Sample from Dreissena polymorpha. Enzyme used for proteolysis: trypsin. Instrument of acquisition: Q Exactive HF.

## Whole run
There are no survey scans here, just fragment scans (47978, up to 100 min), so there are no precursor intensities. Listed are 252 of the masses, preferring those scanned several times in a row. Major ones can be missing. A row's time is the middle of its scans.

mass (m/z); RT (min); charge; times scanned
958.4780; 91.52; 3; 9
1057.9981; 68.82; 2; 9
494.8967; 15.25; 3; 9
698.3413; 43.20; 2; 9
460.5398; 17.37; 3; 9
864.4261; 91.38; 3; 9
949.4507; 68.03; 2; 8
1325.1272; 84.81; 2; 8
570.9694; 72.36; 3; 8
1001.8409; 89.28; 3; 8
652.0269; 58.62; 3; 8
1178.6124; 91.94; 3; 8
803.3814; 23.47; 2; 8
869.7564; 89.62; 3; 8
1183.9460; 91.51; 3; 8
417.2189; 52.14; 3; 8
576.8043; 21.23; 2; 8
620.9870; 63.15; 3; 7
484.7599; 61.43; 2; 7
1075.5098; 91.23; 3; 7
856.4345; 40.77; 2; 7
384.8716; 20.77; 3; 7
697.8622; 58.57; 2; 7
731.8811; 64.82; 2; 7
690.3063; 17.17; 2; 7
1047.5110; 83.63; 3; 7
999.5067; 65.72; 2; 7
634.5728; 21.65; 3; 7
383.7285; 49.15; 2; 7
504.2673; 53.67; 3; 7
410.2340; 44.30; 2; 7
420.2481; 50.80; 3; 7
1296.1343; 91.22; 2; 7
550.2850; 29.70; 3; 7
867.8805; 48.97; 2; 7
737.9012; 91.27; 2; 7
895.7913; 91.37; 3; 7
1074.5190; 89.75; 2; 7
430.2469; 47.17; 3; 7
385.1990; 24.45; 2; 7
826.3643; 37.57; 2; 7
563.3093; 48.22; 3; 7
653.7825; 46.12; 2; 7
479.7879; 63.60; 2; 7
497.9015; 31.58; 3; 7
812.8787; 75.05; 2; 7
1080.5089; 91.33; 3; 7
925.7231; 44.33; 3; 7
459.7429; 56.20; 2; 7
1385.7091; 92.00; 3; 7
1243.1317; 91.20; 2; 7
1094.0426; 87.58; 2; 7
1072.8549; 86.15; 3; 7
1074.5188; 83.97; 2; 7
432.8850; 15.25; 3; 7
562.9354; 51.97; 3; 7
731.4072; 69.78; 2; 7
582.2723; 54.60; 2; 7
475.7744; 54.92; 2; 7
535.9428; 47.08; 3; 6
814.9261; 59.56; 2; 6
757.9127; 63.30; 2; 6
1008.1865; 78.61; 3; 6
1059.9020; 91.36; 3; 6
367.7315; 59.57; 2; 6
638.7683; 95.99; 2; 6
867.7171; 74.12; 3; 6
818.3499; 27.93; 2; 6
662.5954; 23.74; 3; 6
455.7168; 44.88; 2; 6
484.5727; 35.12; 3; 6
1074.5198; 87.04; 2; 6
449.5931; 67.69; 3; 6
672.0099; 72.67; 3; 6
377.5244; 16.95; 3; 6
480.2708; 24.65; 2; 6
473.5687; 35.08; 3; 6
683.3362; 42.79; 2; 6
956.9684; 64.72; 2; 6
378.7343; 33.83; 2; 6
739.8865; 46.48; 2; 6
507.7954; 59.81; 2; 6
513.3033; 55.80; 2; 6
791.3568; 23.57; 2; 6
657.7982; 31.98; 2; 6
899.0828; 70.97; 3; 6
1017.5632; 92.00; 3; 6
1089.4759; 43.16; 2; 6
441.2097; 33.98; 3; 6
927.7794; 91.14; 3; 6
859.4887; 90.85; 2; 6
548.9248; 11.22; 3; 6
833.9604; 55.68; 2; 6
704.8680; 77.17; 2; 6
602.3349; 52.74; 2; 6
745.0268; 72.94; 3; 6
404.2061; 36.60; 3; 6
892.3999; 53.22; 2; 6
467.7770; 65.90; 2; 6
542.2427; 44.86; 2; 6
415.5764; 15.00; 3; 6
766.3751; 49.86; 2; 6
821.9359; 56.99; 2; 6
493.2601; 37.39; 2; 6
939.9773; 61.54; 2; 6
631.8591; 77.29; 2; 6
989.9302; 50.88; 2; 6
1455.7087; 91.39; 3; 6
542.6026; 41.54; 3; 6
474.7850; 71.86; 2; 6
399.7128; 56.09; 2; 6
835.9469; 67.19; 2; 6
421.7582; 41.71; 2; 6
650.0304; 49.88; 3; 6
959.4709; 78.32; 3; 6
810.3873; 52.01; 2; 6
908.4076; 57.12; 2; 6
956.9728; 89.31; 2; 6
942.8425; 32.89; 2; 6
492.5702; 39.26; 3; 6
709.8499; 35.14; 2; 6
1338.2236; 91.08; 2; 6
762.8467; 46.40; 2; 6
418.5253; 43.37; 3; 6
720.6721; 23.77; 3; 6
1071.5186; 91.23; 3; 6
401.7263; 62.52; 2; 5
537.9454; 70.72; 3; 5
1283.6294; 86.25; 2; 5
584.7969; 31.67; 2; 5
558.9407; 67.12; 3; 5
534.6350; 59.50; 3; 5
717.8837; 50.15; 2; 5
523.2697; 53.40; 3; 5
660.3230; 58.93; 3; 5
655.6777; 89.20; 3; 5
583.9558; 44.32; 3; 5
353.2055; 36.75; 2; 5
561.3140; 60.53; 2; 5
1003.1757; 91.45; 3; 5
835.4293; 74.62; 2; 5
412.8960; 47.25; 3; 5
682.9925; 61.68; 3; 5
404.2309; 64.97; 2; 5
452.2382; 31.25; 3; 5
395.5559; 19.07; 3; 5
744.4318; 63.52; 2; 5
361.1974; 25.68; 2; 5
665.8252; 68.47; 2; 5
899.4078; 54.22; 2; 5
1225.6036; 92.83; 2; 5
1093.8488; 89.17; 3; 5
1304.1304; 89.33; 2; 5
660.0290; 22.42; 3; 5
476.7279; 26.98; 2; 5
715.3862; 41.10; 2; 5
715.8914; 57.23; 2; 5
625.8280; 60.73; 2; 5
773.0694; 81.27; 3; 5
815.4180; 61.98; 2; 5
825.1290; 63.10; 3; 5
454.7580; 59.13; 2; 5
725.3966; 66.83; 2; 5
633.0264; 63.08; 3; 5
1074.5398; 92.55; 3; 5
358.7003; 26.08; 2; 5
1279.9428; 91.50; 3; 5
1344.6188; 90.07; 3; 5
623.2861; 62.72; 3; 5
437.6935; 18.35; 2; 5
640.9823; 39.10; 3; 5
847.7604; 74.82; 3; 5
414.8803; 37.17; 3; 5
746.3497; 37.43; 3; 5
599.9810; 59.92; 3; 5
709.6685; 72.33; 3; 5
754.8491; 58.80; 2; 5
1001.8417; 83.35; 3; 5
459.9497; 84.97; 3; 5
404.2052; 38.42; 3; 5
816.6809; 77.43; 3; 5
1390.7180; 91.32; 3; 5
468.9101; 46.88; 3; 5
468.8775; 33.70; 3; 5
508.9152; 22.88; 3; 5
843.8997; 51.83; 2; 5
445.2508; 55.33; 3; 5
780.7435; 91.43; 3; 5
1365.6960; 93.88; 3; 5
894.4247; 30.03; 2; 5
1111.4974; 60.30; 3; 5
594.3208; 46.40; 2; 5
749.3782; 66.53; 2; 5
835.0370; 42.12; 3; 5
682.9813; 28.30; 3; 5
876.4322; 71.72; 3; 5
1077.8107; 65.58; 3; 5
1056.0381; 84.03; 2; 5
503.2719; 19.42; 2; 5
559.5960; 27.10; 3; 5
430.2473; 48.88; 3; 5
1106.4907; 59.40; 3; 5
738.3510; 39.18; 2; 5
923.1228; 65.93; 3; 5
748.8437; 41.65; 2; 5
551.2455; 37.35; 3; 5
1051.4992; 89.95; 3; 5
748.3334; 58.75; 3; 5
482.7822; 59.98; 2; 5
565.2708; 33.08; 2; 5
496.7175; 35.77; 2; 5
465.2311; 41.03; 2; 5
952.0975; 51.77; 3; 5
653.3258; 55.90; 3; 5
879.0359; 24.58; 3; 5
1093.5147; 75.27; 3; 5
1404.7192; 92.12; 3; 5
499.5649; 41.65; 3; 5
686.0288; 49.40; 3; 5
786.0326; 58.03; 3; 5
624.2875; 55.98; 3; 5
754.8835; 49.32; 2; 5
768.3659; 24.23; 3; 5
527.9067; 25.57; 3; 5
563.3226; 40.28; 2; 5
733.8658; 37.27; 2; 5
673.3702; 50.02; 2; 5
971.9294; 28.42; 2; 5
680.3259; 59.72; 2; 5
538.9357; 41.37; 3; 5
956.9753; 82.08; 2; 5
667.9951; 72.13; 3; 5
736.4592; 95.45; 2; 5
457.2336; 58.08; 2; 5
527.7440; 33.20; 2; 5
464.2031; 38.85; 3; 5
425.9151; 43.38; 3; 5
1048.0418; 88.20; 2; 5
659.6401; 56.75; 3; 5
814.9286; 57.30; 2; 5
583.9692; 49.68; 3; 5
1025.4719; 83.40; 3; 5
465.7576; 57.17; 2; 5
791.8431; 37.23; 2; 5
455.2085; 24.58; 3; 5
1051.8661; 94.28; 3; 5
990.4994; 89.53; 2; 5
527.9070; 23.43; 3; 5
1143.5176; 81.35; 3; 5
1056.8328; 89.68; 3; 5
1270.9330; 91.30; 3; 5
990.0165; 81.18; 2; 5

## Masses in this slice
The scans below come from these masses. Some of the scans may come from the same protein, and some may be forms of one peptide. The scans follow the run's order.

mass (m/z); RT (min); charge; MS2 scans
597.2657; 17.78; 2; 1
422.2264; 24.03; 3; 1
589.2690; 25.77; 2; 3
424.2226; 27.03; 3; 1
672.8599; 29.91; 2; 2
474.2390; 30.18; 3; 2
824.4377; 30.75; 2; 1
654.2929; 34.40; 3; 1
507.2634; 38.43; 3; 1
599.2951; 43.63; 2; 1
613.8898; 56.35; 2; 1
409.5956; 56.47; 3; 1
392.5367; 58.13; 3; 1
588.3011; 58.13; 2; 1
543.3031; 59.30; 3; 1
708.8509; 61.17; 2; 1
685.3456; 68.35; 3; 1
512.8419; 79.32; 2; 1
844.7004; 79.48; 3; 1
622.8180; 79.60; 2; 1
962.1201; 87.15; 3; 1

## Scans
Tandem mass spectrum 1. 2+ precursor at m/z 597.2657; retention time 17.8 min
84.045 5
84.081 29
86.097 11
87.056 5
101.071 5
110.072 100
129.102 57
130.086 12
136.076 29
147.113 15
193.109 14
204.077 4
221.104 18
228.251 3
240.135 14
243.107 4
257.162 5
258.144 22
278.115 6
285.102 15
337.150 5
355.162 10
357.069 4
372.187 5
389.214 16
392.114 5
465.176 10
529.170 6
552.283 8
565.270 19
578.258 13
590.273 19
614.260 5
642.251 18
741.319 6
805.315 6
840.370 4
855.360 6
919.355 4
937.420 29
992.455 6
Match: HM(+15.99)EDIYNQK (0.99)
Protein: Fibrinogen C-terminal domain-containing protein (DPMN_055730, A0A9D4CR96)
Assigned peaks:
y1 147.113
y3 389.214
y4 552.283
b2 285.102
b4 529.170
b5 642.251
b6 805.315
b7 919.355
y1-H2O 129.102
y1-NH3 130.086
y2-H2O 257.162
y2-NH3 258.144
y3-NH3 372.187
b2-CH4SO 221.104
b4-CH4SO 465.176
b5-CH4SO 578.258
b6-CH4SO 741.319
b7-CH4SO 855.360
a5 614.260
prec-CH4SO^2 565.270
internal-NQ 243.107
internal-YN 278.115
internal-M(+15.99)ED 392.114
imm. E-H2O 84.045
imm. K-NH3 84.081
imm. L/I 86.097
imm. N 87.056
imm. Q 101.071
imm. H 110.072
imm. Y 136.076

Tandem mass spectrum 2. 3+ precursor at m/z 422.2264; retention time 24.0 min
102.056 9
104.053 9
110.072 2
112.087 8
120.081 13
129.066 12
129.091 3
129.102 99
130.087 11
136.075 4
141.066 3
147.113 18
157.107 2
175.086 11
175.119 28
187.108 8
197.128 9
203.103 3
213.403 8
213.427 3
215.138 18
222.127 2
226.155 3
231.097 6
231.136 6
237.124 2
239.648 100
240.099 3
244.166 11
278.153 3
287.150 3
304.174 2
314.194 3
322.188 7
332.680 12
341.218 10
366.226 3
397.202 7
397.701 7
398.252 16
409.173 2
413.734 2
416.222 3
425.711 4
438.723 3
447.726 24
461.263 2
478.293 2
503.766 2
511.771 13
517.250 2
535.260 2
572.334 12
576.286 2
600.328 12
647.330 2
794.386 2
Match: ELKTEADFRR (0.95)
Protein: Fibrinogen C-terminal domain-containing protein (DPMN_055730, A0A9D4CR96)
Assigned peaks:
y1 175.119
y3 478.293
y3^2 239.648
y5^2 332.680
y6^2 397.202
y7^2 447.726
y8^2 511.771
y1-H2O 157.107
y2-NH3 314.194
y3-NH3 461.263
y3-NH3^2 231.136
y4-NH3 576.286
y5-NH3 647.330
y7-H2O^2 438.723
a1 102.056
a2 215.138
prec-H2O^3 416.222
internal-TE-CO 203.103
internal-TE 231.097
imm. R-NH3 112.087
imm. F 120.081

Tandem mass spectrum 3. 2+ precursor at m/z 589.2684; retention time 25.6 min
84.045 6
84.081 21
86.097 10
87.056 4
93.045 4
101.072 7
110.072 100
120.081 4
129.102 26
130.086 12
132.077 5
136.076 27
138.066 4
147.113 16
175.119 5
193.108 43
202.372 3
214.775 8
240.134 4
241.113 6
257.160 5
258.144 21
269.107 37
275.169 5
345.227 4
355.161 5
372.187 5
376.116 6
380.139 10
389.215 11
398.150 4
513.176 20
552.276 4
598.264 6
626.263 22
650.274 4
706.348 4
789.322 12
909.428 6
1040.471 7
Against scan 1, this peptide measures about 15.99 Da lighter. Recurring here: scan 1's y1, y3 and y4. Moved by the same mass: that scan's b2 to 269.107, b4 to 513.176, b5 to 626.263, b6 to 789.322.
Match: HMEDIYNQK (0.99)
Protein: Fibrinogen C-terminal domain-containing protein (DPMN_055730, A0A9D4CR96)
Assigned peaks:
y1 147.113
y2 275.169
y3 389.215
y4 552.276
y7 909.428
y8 1040.471
b2 269.107
b3 398.150
b4 513.176
b5 626.263
b6 789.322
y1-H2O 129.102
y1-NH3 130.086
y2-H2O 257.160
y2-NH3 258.144
y3-NH3 372.187
b3-H2O 380.139
a2 241.113
a5 598.264
internal-MED 376.116
imm. E-H2O 84.045
imm. K-NH3 84.081
imm. L/I 86.097
imm. N 87.056
imm. Q 101.072
imm. H 110.072
imm. Y 136.076

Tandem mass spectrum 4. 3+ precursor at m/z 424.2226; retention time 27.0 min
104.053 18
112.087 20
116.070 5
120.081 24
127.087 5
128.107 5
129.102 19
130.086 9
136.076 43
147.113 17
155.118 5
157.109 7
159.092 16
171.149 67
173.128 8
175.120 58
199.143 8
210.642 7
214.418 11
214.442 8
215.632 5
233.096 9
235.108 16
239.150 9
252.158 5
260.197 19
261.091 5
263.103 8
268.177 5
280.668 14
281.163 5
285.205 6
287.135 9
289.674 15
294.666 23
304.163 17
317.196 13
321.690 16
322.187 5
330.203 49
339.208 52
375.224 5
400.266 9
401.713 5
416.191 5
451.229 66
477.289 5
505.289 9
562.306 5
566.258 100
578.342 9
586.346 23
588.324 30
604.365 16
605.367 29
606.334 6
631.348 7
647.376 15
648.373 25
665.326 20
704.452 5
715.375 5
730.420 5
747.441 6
Match: RKYGTVDFER (0.99)
Protein: Fibrinogen C-terminal domain-containing protein (DPMN_055730, A0A9D4CR96)
Assigned peaks:
y1 175.120
y2 304.163
y3 451.229
y4 566.258
y5 665.326
b2 285.205
b4 505.289
b5 606.334
y1-H2O 157.109
y2-NH3 287.135
b2-NH3 268.177
b3-H2O^2 215.632
b5-H2O 588.324
b5-H2O^2 294.666
b7-H2O^2 401.713
a5 578.342
imm. R-NH3 112.087
imm. F 120.081
imm. Y 136.076

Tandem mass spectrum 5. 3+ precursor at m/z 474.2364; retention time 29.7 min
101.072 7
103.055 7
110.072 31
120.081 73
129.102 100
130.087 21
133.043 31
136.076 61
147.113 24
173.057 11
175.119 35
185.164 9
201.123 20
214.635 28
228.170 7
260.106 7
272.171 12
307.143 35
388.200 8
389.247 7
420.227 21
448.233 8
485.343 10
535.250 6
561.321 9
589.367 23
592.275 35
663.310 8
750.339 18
Match: VKVC(+57.02)PSSAGDLC(+57.02)K (0.99)
Protein: ZP domain-containing protein (DPMN_046899, A0A9D4I2N2)
Assigned peaks:
y1 147.113
y2 307.143
y3 420.227
y4 535.250
y5 592.275
y6 663.310
y7 750.339
b2 228.170
y1-H2O 129.102
y1-NH3 130.087
internal-KVC(+57.02) 388.200
imm. C(cam) 133.043

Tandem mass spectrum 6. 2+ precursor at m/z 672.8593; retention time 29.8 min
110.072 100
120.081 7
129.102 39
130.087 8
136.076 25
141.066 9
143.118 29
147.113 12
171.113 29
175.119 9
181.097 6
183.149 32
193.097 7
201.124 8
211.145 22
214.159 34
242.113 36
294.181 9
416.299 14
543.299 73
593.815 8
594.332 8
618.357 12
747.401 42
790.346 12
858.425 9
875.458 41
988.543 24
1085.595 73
Match: GTTPLQESDRIK (0.99)
Protein: Ig-like domain-containing protein (DPMN_000996, A0A9D4RSI9)
Assigned peaks:
y1 147.113
y3 416.299
y5 618.357
y6 747.401
y7 875.458
y8 988.543
y9 1085.595
y9^2 543.299
y1-H2O 129.102
y1-NH3 130.087
y7-NH3 858.425
b2-H2O 141.066
b3-H2O 242.113
internal-PL-CO 183.149
internal-PL 211.145

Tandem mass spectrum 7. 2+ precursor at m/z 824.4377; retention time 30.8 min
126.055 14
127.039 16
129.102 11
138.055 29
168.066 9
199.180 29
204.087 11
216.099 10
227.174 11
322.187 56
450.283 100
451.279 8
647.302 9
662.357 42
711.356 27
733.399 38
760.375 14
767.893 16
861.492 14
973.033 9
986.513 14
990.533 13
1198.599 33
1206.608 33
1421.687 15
Match: ILSQSEEKAPDFRK (0.99)
Protein: Fibrinogen C-terminal domain-containing protein (DPMN_055730, A0A9D4CR96)
Assigned peaks:
y3 450.283
y5 662.357
y6 733.399
y7 861.492
y8 990.533
y10 1206.608
y12 1421.687
y12^2 711.356
y13^2 767.893
b2 227.174
b9 986.513
b11 1198.599
y1-H2O 129.102
a2 199.180
internal-SQ 216.099

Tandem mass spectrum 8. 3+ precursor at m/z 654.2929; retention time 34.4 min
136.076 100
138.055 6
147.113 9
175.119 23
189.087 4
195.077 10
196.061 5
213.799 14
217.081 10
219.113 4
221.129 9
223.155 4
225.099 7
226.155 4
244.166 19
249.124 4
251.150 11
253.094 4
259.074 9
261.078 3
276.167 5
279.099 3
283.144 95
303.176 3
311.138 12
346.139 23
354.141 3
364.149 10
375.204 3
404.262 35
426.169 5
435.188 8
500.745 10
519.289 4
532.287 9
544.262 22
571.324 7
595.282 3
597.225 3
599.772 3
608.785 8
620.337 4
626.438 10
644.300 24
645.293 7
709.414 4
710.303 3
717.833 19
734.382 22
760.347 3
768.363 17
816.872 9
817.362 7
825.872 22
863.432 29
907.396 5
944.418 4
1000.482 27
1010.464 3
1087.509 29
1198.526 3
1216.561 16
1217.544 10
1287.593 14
Match: FYDTFAESHENTDKTR (0.99)
Protein: Fibrinogen C-terminal domain-containing protein (DPMN_055730, A0A9D4CR96)
Assigned peaks:
y1 175.119
y2 276.167
y3 404.262
y4 519.289
y5 620.337
y6 734.382
y7 863.432
y8 1000.482
y8^2 500.745
y9 1087.509
y9^2 544.262
y10 1216.561
y10^2 608.785
y11 1287.593
y11^2 644.300
y12^2 717.833
y13^2 768.363
y14^2 825.872
y15^2 907.396
b2 311.138
b3 426.169
y10-H2O^2 599.772
y14-H2O^2 816.872
y14-NH3^2 817.362
a2 283.144
internal-DT-CO 189.087
internal-DT 217.081
internal-FA 219.113
internal-TF-CO 221.129
internal-SH 225.099
internal-TF 249.124
internal-YD 279.099
internal-DTF-H2O 346.139
internal-ESH 354.141
internal-DTF 364.149
internal-DTFA 435.188
imm. Y 136.076

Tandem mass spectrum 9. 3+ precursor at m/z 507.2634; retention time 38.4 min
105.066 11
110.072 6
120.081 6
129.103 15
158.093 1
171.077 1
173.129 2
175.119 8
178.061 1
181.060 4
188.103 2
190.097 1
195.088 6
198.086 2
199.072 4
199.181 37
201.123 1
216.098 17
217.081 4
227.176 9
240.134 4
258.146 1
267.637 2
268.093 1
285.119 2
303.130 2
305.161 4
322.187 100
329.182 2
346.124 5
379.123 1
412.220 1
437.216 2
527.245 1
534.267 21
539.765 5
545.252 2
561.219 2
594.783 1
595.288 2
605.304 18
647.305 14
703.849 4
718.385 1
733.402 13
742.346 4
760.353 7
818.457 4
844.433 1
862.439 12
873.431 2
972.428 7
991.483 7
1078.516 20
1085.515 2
Compared with scan 7, this peptide measures about 128.09 Da lighter. The peaks in common include that scan's b2. Moved by the same mass: that scan's y3 to 322.187 (y2 here), y5 to 534.267 (y4 here), y6 to 605.304 (y5 here), y7 to 733.402 (y6 here), y8 to 862.439 (y7 here).
Match: ILSQSEEKAPDFR (0.99)
Protein: Fibrinogen C-terminal domain-containing protein (DPMN_055730, A0A9D4CR96)
Assigned peaks:
y1 175.119
y2 322.187
y3 437.216
y4 534.267
y4^2 267.637
y5 605.304
y6 733.402
y7 862.439
y8 991.483
y9 1078.516
y9^2 539.765
y11^2 647.305
y12^2 703.849
b2 227.176
y1-NH3 158.093
y2-NH3 305.161
y7-H2O 844.433
y10-H2O^2 594.783
a2 199.181
internal-LS-CO 173.129
internal-SQ-CO 188.103
internal-SQ-H2O 198.086
internal-SE-H2O 199.072
internal-LS 201.123
internal-SQ 216.098
internal-SE 217.081
internal-EK-H2O 240.134
internal-EK 258.146
internal-SQS-H2O 285.119
internal-SQS 303.130
internal-LSQ 329.182
internal-SEE 346.124
internal-KAPD 412.220
imm. F 120.081
y10-H2O^2 13C 595.288

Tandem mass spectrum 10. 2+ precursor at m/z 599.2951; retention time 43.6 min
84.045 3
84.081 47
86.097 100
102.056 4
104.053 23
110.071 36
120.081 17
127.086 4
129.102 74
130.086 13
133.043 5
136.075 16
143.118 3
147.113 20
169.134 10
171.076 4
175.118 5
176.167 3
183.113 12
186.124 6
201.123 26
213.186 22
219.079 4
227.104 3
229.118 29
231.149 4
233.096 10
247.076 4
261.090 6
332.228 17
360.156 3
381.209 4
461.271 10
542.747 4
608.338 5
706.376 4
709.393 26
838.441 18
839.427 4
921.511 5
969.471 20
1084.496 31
Match: IDMETFEGKK (0.99)
Protein: Fibrinogen C-terminal domain-containing protein (DPMN_055730, A0A9D4CR96) (or a close relative)
Assigned peaks:
y1 147.113
y3 332.228
y4 461.271
y5 608.338
y6 709.393
y7 838.441
y8 969.471
y9 1084.496
y9^2 542.747
b2 229.118
b3 360.156
y1-H2O 129.102
y1-NH3 130.086
a2 201.123
internal-GK 186.124
internal-DM-CO 219.079
internal-ME-CO 233.096
internal-DM 247.076
internal-ME 261.090
imm. E-H2O 84.045
imm. K-NH3 84.081
imm. L/I 86.097
imm. E 102.056
imm. M 104.053
imm. F 120.081

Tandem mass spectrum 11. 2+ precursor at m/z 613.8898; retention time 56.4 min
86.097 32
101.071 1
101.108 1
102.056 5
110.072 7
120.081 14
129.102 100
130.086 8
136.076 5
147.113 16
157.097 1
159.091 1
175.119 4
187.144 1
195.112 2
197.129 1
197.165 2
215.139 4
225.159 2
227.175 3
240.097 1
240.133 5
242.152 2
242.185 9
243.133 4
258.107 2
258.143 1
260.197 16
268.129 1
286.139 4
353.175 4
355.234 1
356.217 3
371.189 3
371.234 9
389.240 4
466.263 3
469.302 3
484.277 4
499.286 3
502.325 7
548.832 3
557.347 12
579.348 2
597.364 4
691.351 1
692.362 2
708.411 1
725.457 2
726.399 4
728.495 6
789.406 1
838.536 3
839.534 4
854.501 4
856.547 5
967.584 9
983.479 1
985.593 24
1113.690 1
Match: IKEQLLLEIK (0.99)
Protein: Fibrinogen C-terminal domain-containing protein (DPMN_055730, A0A9D4CR96)
Assigned peaks:
y1 147.113
y2 260.197
y3 389.240
y4 502.325
y6 728.495
y7 856.547
y8 985.593
y9 1113.690
y9^2 557.347
b2 242.185
b3 371.234
b4 499.286
b6 725.457
b7 838.536
b8 967.584
y1-H2O 129.102
y1-NH3 130.086
y9-NH3^2 548.832
b2-NH3 225.159
internal-LE-CO 215.139
internal-LL 227.175
internal-EQ-H2O 240.097
internal-KE-H2O 240.133
internal-QL 242.152
internal-LE 243.133
internal-EQ 258.107
internal-KE 258.143
internal-QLL 355.234
internal-LLE 356.217
internal-LLLE 469.302
internal-EQLL 484.277
imm. L/I 86.097
imm. Q 101.071
imm. K 101.108
imm. E 102.056

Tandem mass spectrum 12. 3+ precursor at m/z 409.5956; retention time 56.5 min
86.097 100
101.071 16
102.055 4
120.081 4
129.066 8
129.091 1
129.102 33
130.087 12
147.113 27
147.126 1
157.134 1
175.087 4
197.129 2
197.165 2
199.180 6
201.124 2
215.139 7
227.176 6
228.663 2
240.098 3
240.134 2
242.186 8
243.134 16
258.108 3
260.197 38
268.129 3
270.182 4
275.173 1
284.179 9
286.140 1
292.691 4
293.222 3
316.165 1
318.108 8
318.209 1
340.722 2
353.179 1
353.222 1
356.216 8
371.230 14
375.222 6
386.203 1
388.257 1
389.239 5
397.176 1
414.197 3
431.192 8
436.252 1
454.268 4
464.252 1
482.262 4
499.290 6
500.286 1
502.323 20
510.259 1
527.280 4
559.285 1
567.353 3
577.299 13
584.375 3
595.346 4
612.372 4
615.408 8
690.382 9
The same neutral mass as scan 11, in a different charge state and at about the same time. The peaks in common include that scan's b2, b3, b4, y1, y2, y3 and y4.
Match: IKEQLLLEIK (0.99)
Protein: Fibrinogen C-terminal domain-containing protein (DPMN_055730, A0A9D4CR96)
Assigned peaks:
y1 147.113
y2 260.197
y3 389.239
y4 502.323
y5 615.408
b2 242.186
b3 371.230
b4 499.290
b5 612.372
y1-H2O 129.102
y1-NH3 130.087
b3-H2O 353.222
b4-NH3 482.262
b5-NH3 595.346
a5 584.375
internal-LL-CO 199.180
internal-LE-CO 215.139
internal-LL 227.176
internal-EQ-H2O 240.098
internal-LE 243.134
internal-EQ 258.108
internal-LLE 356.216
internal-KEQ 386.203
imm. L/I 86.097
imm. Q 101.071
imm. E 102.055

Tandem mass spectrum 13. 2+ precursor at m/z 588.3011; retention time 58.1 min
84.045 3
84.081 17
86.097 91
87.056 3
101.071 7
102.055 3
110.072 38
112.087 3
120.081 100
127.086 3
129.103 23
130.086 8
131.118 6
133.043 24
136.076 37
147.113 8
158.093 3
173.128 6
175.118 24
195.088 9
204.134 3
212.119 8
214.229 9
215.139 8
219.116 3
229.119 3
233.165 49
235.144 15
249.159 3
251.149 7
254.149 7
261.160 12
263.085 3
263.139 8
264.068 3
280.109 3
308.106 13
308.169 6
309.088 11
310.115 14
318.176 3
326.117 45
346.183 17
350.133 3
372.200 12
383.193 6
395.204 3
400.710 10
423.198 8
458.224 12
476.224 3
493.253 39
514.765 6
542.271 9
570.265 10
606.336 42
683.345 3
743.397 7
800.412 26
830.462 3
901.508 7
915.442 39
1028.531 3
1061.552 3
Match: FLDGHLFGNR (0.99)
Protein: Fibrinogen C-terminal domain-containing protein (DPMN_055730, A0A9D4CR96)
Assigned peaks:
y1 175.118
y3 346.183
y4 493.253
y5 606.336
y6 743.397
y6^2 372.200
y7 800.412
y7^2 400.710
y8 915.442
y8^2 458.224
y9 1028.531
y9^2 514.765
b2 261.160
b5 570.265
b6 683.345
y1-NH3 158.093
y4-NH3 476.224
a2 233.165
a5 542.271
internal-GH 195.088
internal-LD 229.119
internal-HL 251.149
internal-GHL 308.169
internal-DGH 310.115
internal-LDGH 423.198
imm. L/I 86.097
imm. N 87.056
imm. H 110.072
imm. R-NH3 112.087
imm. F 120.081

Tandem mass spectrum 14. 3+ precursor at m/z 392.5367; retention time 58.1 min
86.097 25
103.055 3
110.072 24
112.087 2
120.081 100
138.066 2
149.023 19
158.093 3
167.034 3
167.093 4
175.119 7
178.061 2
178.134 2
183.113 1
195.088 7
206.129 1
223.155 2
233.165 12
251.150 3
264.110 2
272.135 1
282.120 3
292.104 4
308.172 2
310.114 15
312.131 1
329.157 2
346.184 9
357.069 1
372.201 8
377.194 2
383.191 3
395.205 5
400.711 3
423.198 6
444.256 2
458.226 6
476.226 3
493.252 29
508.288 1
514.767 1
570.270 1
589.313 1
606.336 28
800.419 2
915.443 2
The same neutral mass as scan 13, at another charge and at about the same time. The peaks in common include scan 13's y4, y5, y6^2, y7, y7^2, y8, y8^2 and y9^2.
Match: FLDGHLFGNR (0.99)
Protein: Fibrinogen C-terminal domain-containing protein (DPMN_055730, A0A9D4CR96)
Assigned peaks:
y1 175.119
y3 346.184
y4 493.252
y5 606.336
y6^2 372.201
y7 800.419
y7^2 400.711
y8 915.443
y8^2 458.226
y9^2 514.767
b5 570.270
y1-NH3 158.093
y2-NH3 272.135
y3-NH3 329.157
y4-NH3 476.226
y5-NH3 589.313
a2 233.165
internal-GH-CO 167.093
internal-GH 195.088
internal-HL-CO 223.155
internal-HL 251.150
internal-GHL 308.172
internal-DGH 310.114
internal-LDGH 423.198
imm. L/I 86.097
imm. H 110.072
imm. R-NH3 112.087
imm. F 120.081

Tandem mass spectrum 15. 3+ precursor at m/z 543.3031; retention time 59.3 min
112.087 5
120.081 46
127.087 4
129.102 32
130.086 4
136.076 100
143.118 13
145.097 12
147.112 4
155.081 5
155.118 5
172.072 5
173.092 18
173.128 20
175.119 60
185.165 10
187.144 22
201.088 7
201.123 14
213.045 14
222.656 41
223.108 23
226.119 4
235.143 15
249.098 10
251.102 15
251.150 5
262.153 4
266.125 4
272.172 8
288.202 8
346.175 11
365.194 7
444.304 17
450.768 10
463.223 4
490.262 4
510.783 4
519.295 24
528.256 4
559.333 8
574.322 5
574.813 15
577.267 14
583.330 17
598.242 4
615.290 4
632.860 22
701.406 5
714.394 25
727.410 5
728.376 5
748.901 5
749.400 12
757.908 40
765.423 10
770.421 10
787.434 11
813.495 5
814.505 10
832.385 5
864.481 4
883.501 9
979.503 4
Match: no confident match

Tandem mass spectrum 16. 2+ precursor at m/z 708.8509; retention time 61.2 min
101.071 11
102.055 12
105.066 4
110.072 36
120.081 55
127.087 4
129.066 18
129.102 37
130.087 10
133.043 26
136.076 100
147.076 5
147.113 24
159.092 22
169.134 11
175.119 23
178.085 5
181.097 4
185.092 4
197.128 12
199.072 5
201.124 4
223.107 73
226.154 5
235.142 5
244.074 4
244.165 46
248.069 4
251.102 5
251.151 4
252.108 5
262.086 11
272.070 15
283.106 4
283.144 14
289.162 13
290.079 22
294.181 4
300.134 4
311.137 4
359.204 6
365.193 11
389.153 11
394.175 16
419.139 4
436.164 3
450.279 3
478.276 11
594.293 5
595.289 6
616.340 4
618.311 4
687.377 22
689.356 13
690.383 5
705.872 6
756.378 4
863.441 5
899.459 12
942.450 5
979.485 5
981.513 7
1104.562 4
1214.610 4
Match: no confident match

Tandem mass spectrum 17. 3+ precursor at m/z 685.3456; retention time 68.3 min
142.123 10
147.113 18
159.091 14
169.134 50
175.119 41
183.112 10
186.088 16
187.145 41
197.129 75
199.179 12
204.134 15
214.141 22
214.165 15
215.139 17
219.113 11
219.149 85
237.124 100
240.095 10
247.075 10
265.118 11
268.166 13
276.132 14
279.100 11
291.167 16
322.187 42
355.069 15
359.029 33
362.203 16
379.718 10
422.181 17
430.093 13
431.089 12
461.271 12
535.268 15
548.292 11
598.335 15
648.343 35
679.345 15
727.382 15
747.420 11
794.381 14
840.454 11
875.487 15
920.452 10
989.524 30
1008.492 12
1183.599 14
Match: LTAFQFYGHNQVLISC(+57.02)R (0.99)
Protein: ZP domain-containing protein (DPMN_046899, A0A9D4I2N2)
Assigned peaks:
y1 175.119
y3 422.181
y4 535.268
y5 648.343
y6 747.420
y7 875.487
y8 989.524
y10 1183.599
y15^2 920.452
b2 215.139
b2-H2O 197.129
b3-H2O 268.166
a2 187.145
prec-H2O^3 679.345

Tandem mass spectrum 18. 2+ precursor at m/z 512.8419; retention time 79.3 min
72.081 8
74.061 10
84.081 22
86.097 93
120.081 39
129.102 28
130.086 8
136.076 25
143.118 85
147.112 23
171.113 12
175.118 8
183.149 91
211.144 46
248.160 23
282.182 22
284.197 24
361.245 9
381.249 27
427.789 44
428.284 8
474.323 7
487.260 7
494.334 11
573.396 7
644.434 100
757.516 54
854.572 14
Match: GIPLAVLLTK (0.99)
Protein: TLDc domain-containing protein (DPMN_148971, A0A9D4FCS5)
Assigned peaks:
y1 147.112
y2 248.160
y3 361.245
y4 474.323
y5 573.396
y6 644.434
y7 757.516
y8 854.572
y8^2 427.789
b2 171.113
b4 381.249
y1-H2O 129.102
y1-NH3 130.086
a2 143.118
internal-IP-CO 183.149
internal-IP 211.144
internal-PLA 282.182
internal-LAV 284.197
internal-PLAVL 494.334
imm. V 72.081
imm. T 74.061
imm. K-NH3 84.081
imm. L/I 86.097

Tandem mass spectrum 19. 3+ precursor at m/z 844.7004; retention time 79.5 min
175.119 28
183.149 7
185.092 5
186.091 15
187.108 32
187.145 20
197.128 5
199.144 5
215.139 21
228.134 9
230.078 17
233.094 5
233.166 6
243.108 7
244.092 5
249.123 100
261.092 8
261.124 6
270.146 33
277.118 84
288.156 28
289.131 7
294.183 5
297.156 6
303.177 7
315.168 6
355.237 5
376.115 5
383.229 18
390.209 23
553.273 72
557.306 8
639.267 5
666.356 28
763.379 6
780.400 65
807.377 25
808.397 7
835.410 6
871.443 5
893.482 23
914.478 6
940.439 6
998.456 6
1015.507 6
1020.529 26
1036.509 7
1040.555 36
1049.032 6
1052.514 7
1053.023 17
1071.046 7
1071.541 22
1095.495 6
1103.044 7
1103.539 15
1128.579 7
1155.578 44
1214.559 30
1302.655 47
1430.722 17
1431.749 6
Match: unidentified

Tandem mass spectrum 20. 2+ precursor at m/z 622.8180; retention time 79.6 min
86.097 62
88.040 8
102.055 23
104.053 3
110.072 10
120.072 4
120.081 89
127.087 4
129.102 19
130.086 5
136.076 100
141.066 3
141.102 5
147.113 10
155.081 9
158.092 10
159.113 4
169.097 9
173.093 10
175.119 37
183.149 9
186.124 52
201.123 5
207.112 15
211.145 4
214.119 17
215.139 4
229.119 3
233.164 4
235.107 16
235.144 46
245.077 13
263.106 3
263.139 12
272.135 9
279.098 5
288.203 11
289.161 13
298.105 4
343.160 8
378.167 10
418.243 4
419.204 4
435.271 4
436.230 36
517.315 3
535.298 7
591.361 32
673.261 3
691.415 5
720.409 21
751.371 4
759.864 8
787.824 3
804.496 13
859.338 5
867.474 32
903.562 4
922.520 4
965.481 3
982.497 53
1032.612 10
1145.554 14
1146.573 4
Match: VYDFEGVFLR (0.99)
Protein: Laminin G domain-containing protein (DPMN_064740, A0A9D4CDQ0)
Assigned peaks:
y1 175.119
y2 288.203
y3 435.271
y5 591.361
y6 720.409
y7 867.474
y8 982.497
y9 1145.554
b2 263.139
b3 378.167
y1-NH3 158.092
y3-NH3 418.243
y4-NH3 517.315
y8-NH3 965.481
a2 235.144
internal-YD 279.098
imm. L/I 86.097
imm. D 88.040
imm. E 102.055
imm. F 120.081
imm. Y 136.076

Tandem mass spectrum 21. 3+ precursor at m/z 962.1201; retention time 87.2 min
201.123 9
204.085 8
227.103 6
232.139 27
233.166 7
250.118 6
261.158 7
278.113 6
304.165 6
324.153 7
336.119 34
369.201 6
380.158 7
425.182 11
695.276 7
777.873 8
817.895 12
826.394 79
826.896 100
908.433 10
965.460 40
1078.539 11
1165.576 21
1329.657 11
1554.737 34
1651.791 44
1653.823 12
Match: DGYVNYFLFNPPEYSIGSTFGFHGR (0.90)
Protein: Laminin G domain-containing protein (DPMN_064740, A0A9D4CDQ0)
Assigned peaks:
y2 232.139
y3 369.201
y8 908.433
y9 965.460
y10 1078.539
y11 1165.576
y14 1554.737
y14^2 777.873
y15 1651.791
y15^2 826.394
b3 336.119
b6-NH3 695.276
internal-SI 201.123
internal-PE 227.103
internal-FL-CO 233.166
internal-NY-CO 250.118
internal-FL 261.158
internal-NY 278.113
internal-PPE 324.153
internal-NYF 425.182
y15^2 13C 826.896

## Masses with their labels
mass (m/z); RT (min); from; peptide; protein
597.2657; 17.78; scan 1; HM(+15.99)EDIYNQK; Fibrinogen C-terminal domain-containing protein (A0A9D4CR96)
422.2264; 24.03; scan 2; ELKTEADFRR; Fibrinogen C-terminal domain-containing protein (A0A9D4CR96)
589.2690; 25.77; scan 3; HMEDIYNQK; Fibrinogen C-terminal domain-containing protein (A0A9D4CR96)
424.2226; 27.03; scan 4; RKYGTVDFER; Fibrinogen C-terminal domain-containing protein (A0A9D4CR96)
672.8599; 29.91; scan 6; GTTPLQESDRIK; Ig-like domain-containing protein (A0A9D4RSI9)
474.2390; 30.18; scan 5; VKVC(+57.02)PSSAGDLC(+57.02)K; ZP domain-containing protein (A0A9D4I2N2)
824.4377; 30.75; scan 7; ILSQSEEKAPDFRK; Fibrinogen C-terminal domain-containing protein (A0A9D4CR96)
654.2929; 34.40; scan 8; FYDTFAESHENTDKTR; Fibrinogen C-terminal domain-containing protein (A0A9D4CR96)
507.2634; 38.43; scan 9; ILSQSEEKAPDFR; Fibrinogen C-terminal domain-containing protein (A0A9D4CR96)
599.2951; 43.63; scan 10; IDMETFEGKK; Fibrinogen C-terminal domain-containing protein (A0A9D4CR96) (or a close relative)
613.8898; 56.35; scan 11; IKEQLLLEIK; Fibrinogen C-terminal domain-containing protein (A0A9D4CR96)
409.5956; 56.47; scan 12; IKEQLLLEIK; Fibrinogen C-terminal domain-containing protein (A0A9D4CR96)
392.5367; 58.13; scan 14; FLDGHLFGNR; Fibrinogen C-terminal domain-containing protein (A0A9D4CR96)
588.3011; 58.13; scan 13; FLDGHLFGNR; Fibrinogen C-terminal domain-containing protein (A0A9D4CR96)
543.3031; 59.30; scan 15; no label; -
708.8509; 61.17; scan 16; no label; -
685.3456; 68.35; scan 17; LTAFQFYGHNQVLISC(+57.02)R; ZP domain-containing protein (A0A9D4I2N2)
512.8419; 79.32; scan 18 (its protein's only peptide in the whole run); GIPLAVLLTK; TLDc domain-containing protein (A0A9D4FCS5) (rests on one peptide)
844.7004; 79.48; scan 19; no label; -
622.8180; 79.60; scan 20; VYDFEGVFLR; Laminin G domain-containing protein (A0A9D4CDQ0)
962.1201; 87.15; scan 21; DGYVNYFLFNPPEYSIGSTFGFHGR; Laminin G domain-containing protein (A0A9D4CDQ0)

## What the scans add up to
- Scans 1, 2, 3, 4, 7, 8, 9, 10, 11, 12, 13 and 14: 9 peptides of Fibrinogen C-terminal domain-containing protein (DPMN_055730, A0A9D4CR96). These scans cover residues 43-52, 72-81, 112-144, 177-192, 237-246 and 282-291 of its 395 residues. 1 of the peptides could also come from a close relative.
- Scans 5 and 17: 2 peptides of ZP domain-containing protein (DPMN_046899, A0A9D4I2N2). These scans cover residues 222-251 of its 318 residues.
- Scans 20 and 21: 2 peptides of Laminin G domain-containing protein (DPMN_064740, A0A9D4CDQ0). These scans cover residues 59-93 of its 211 residues.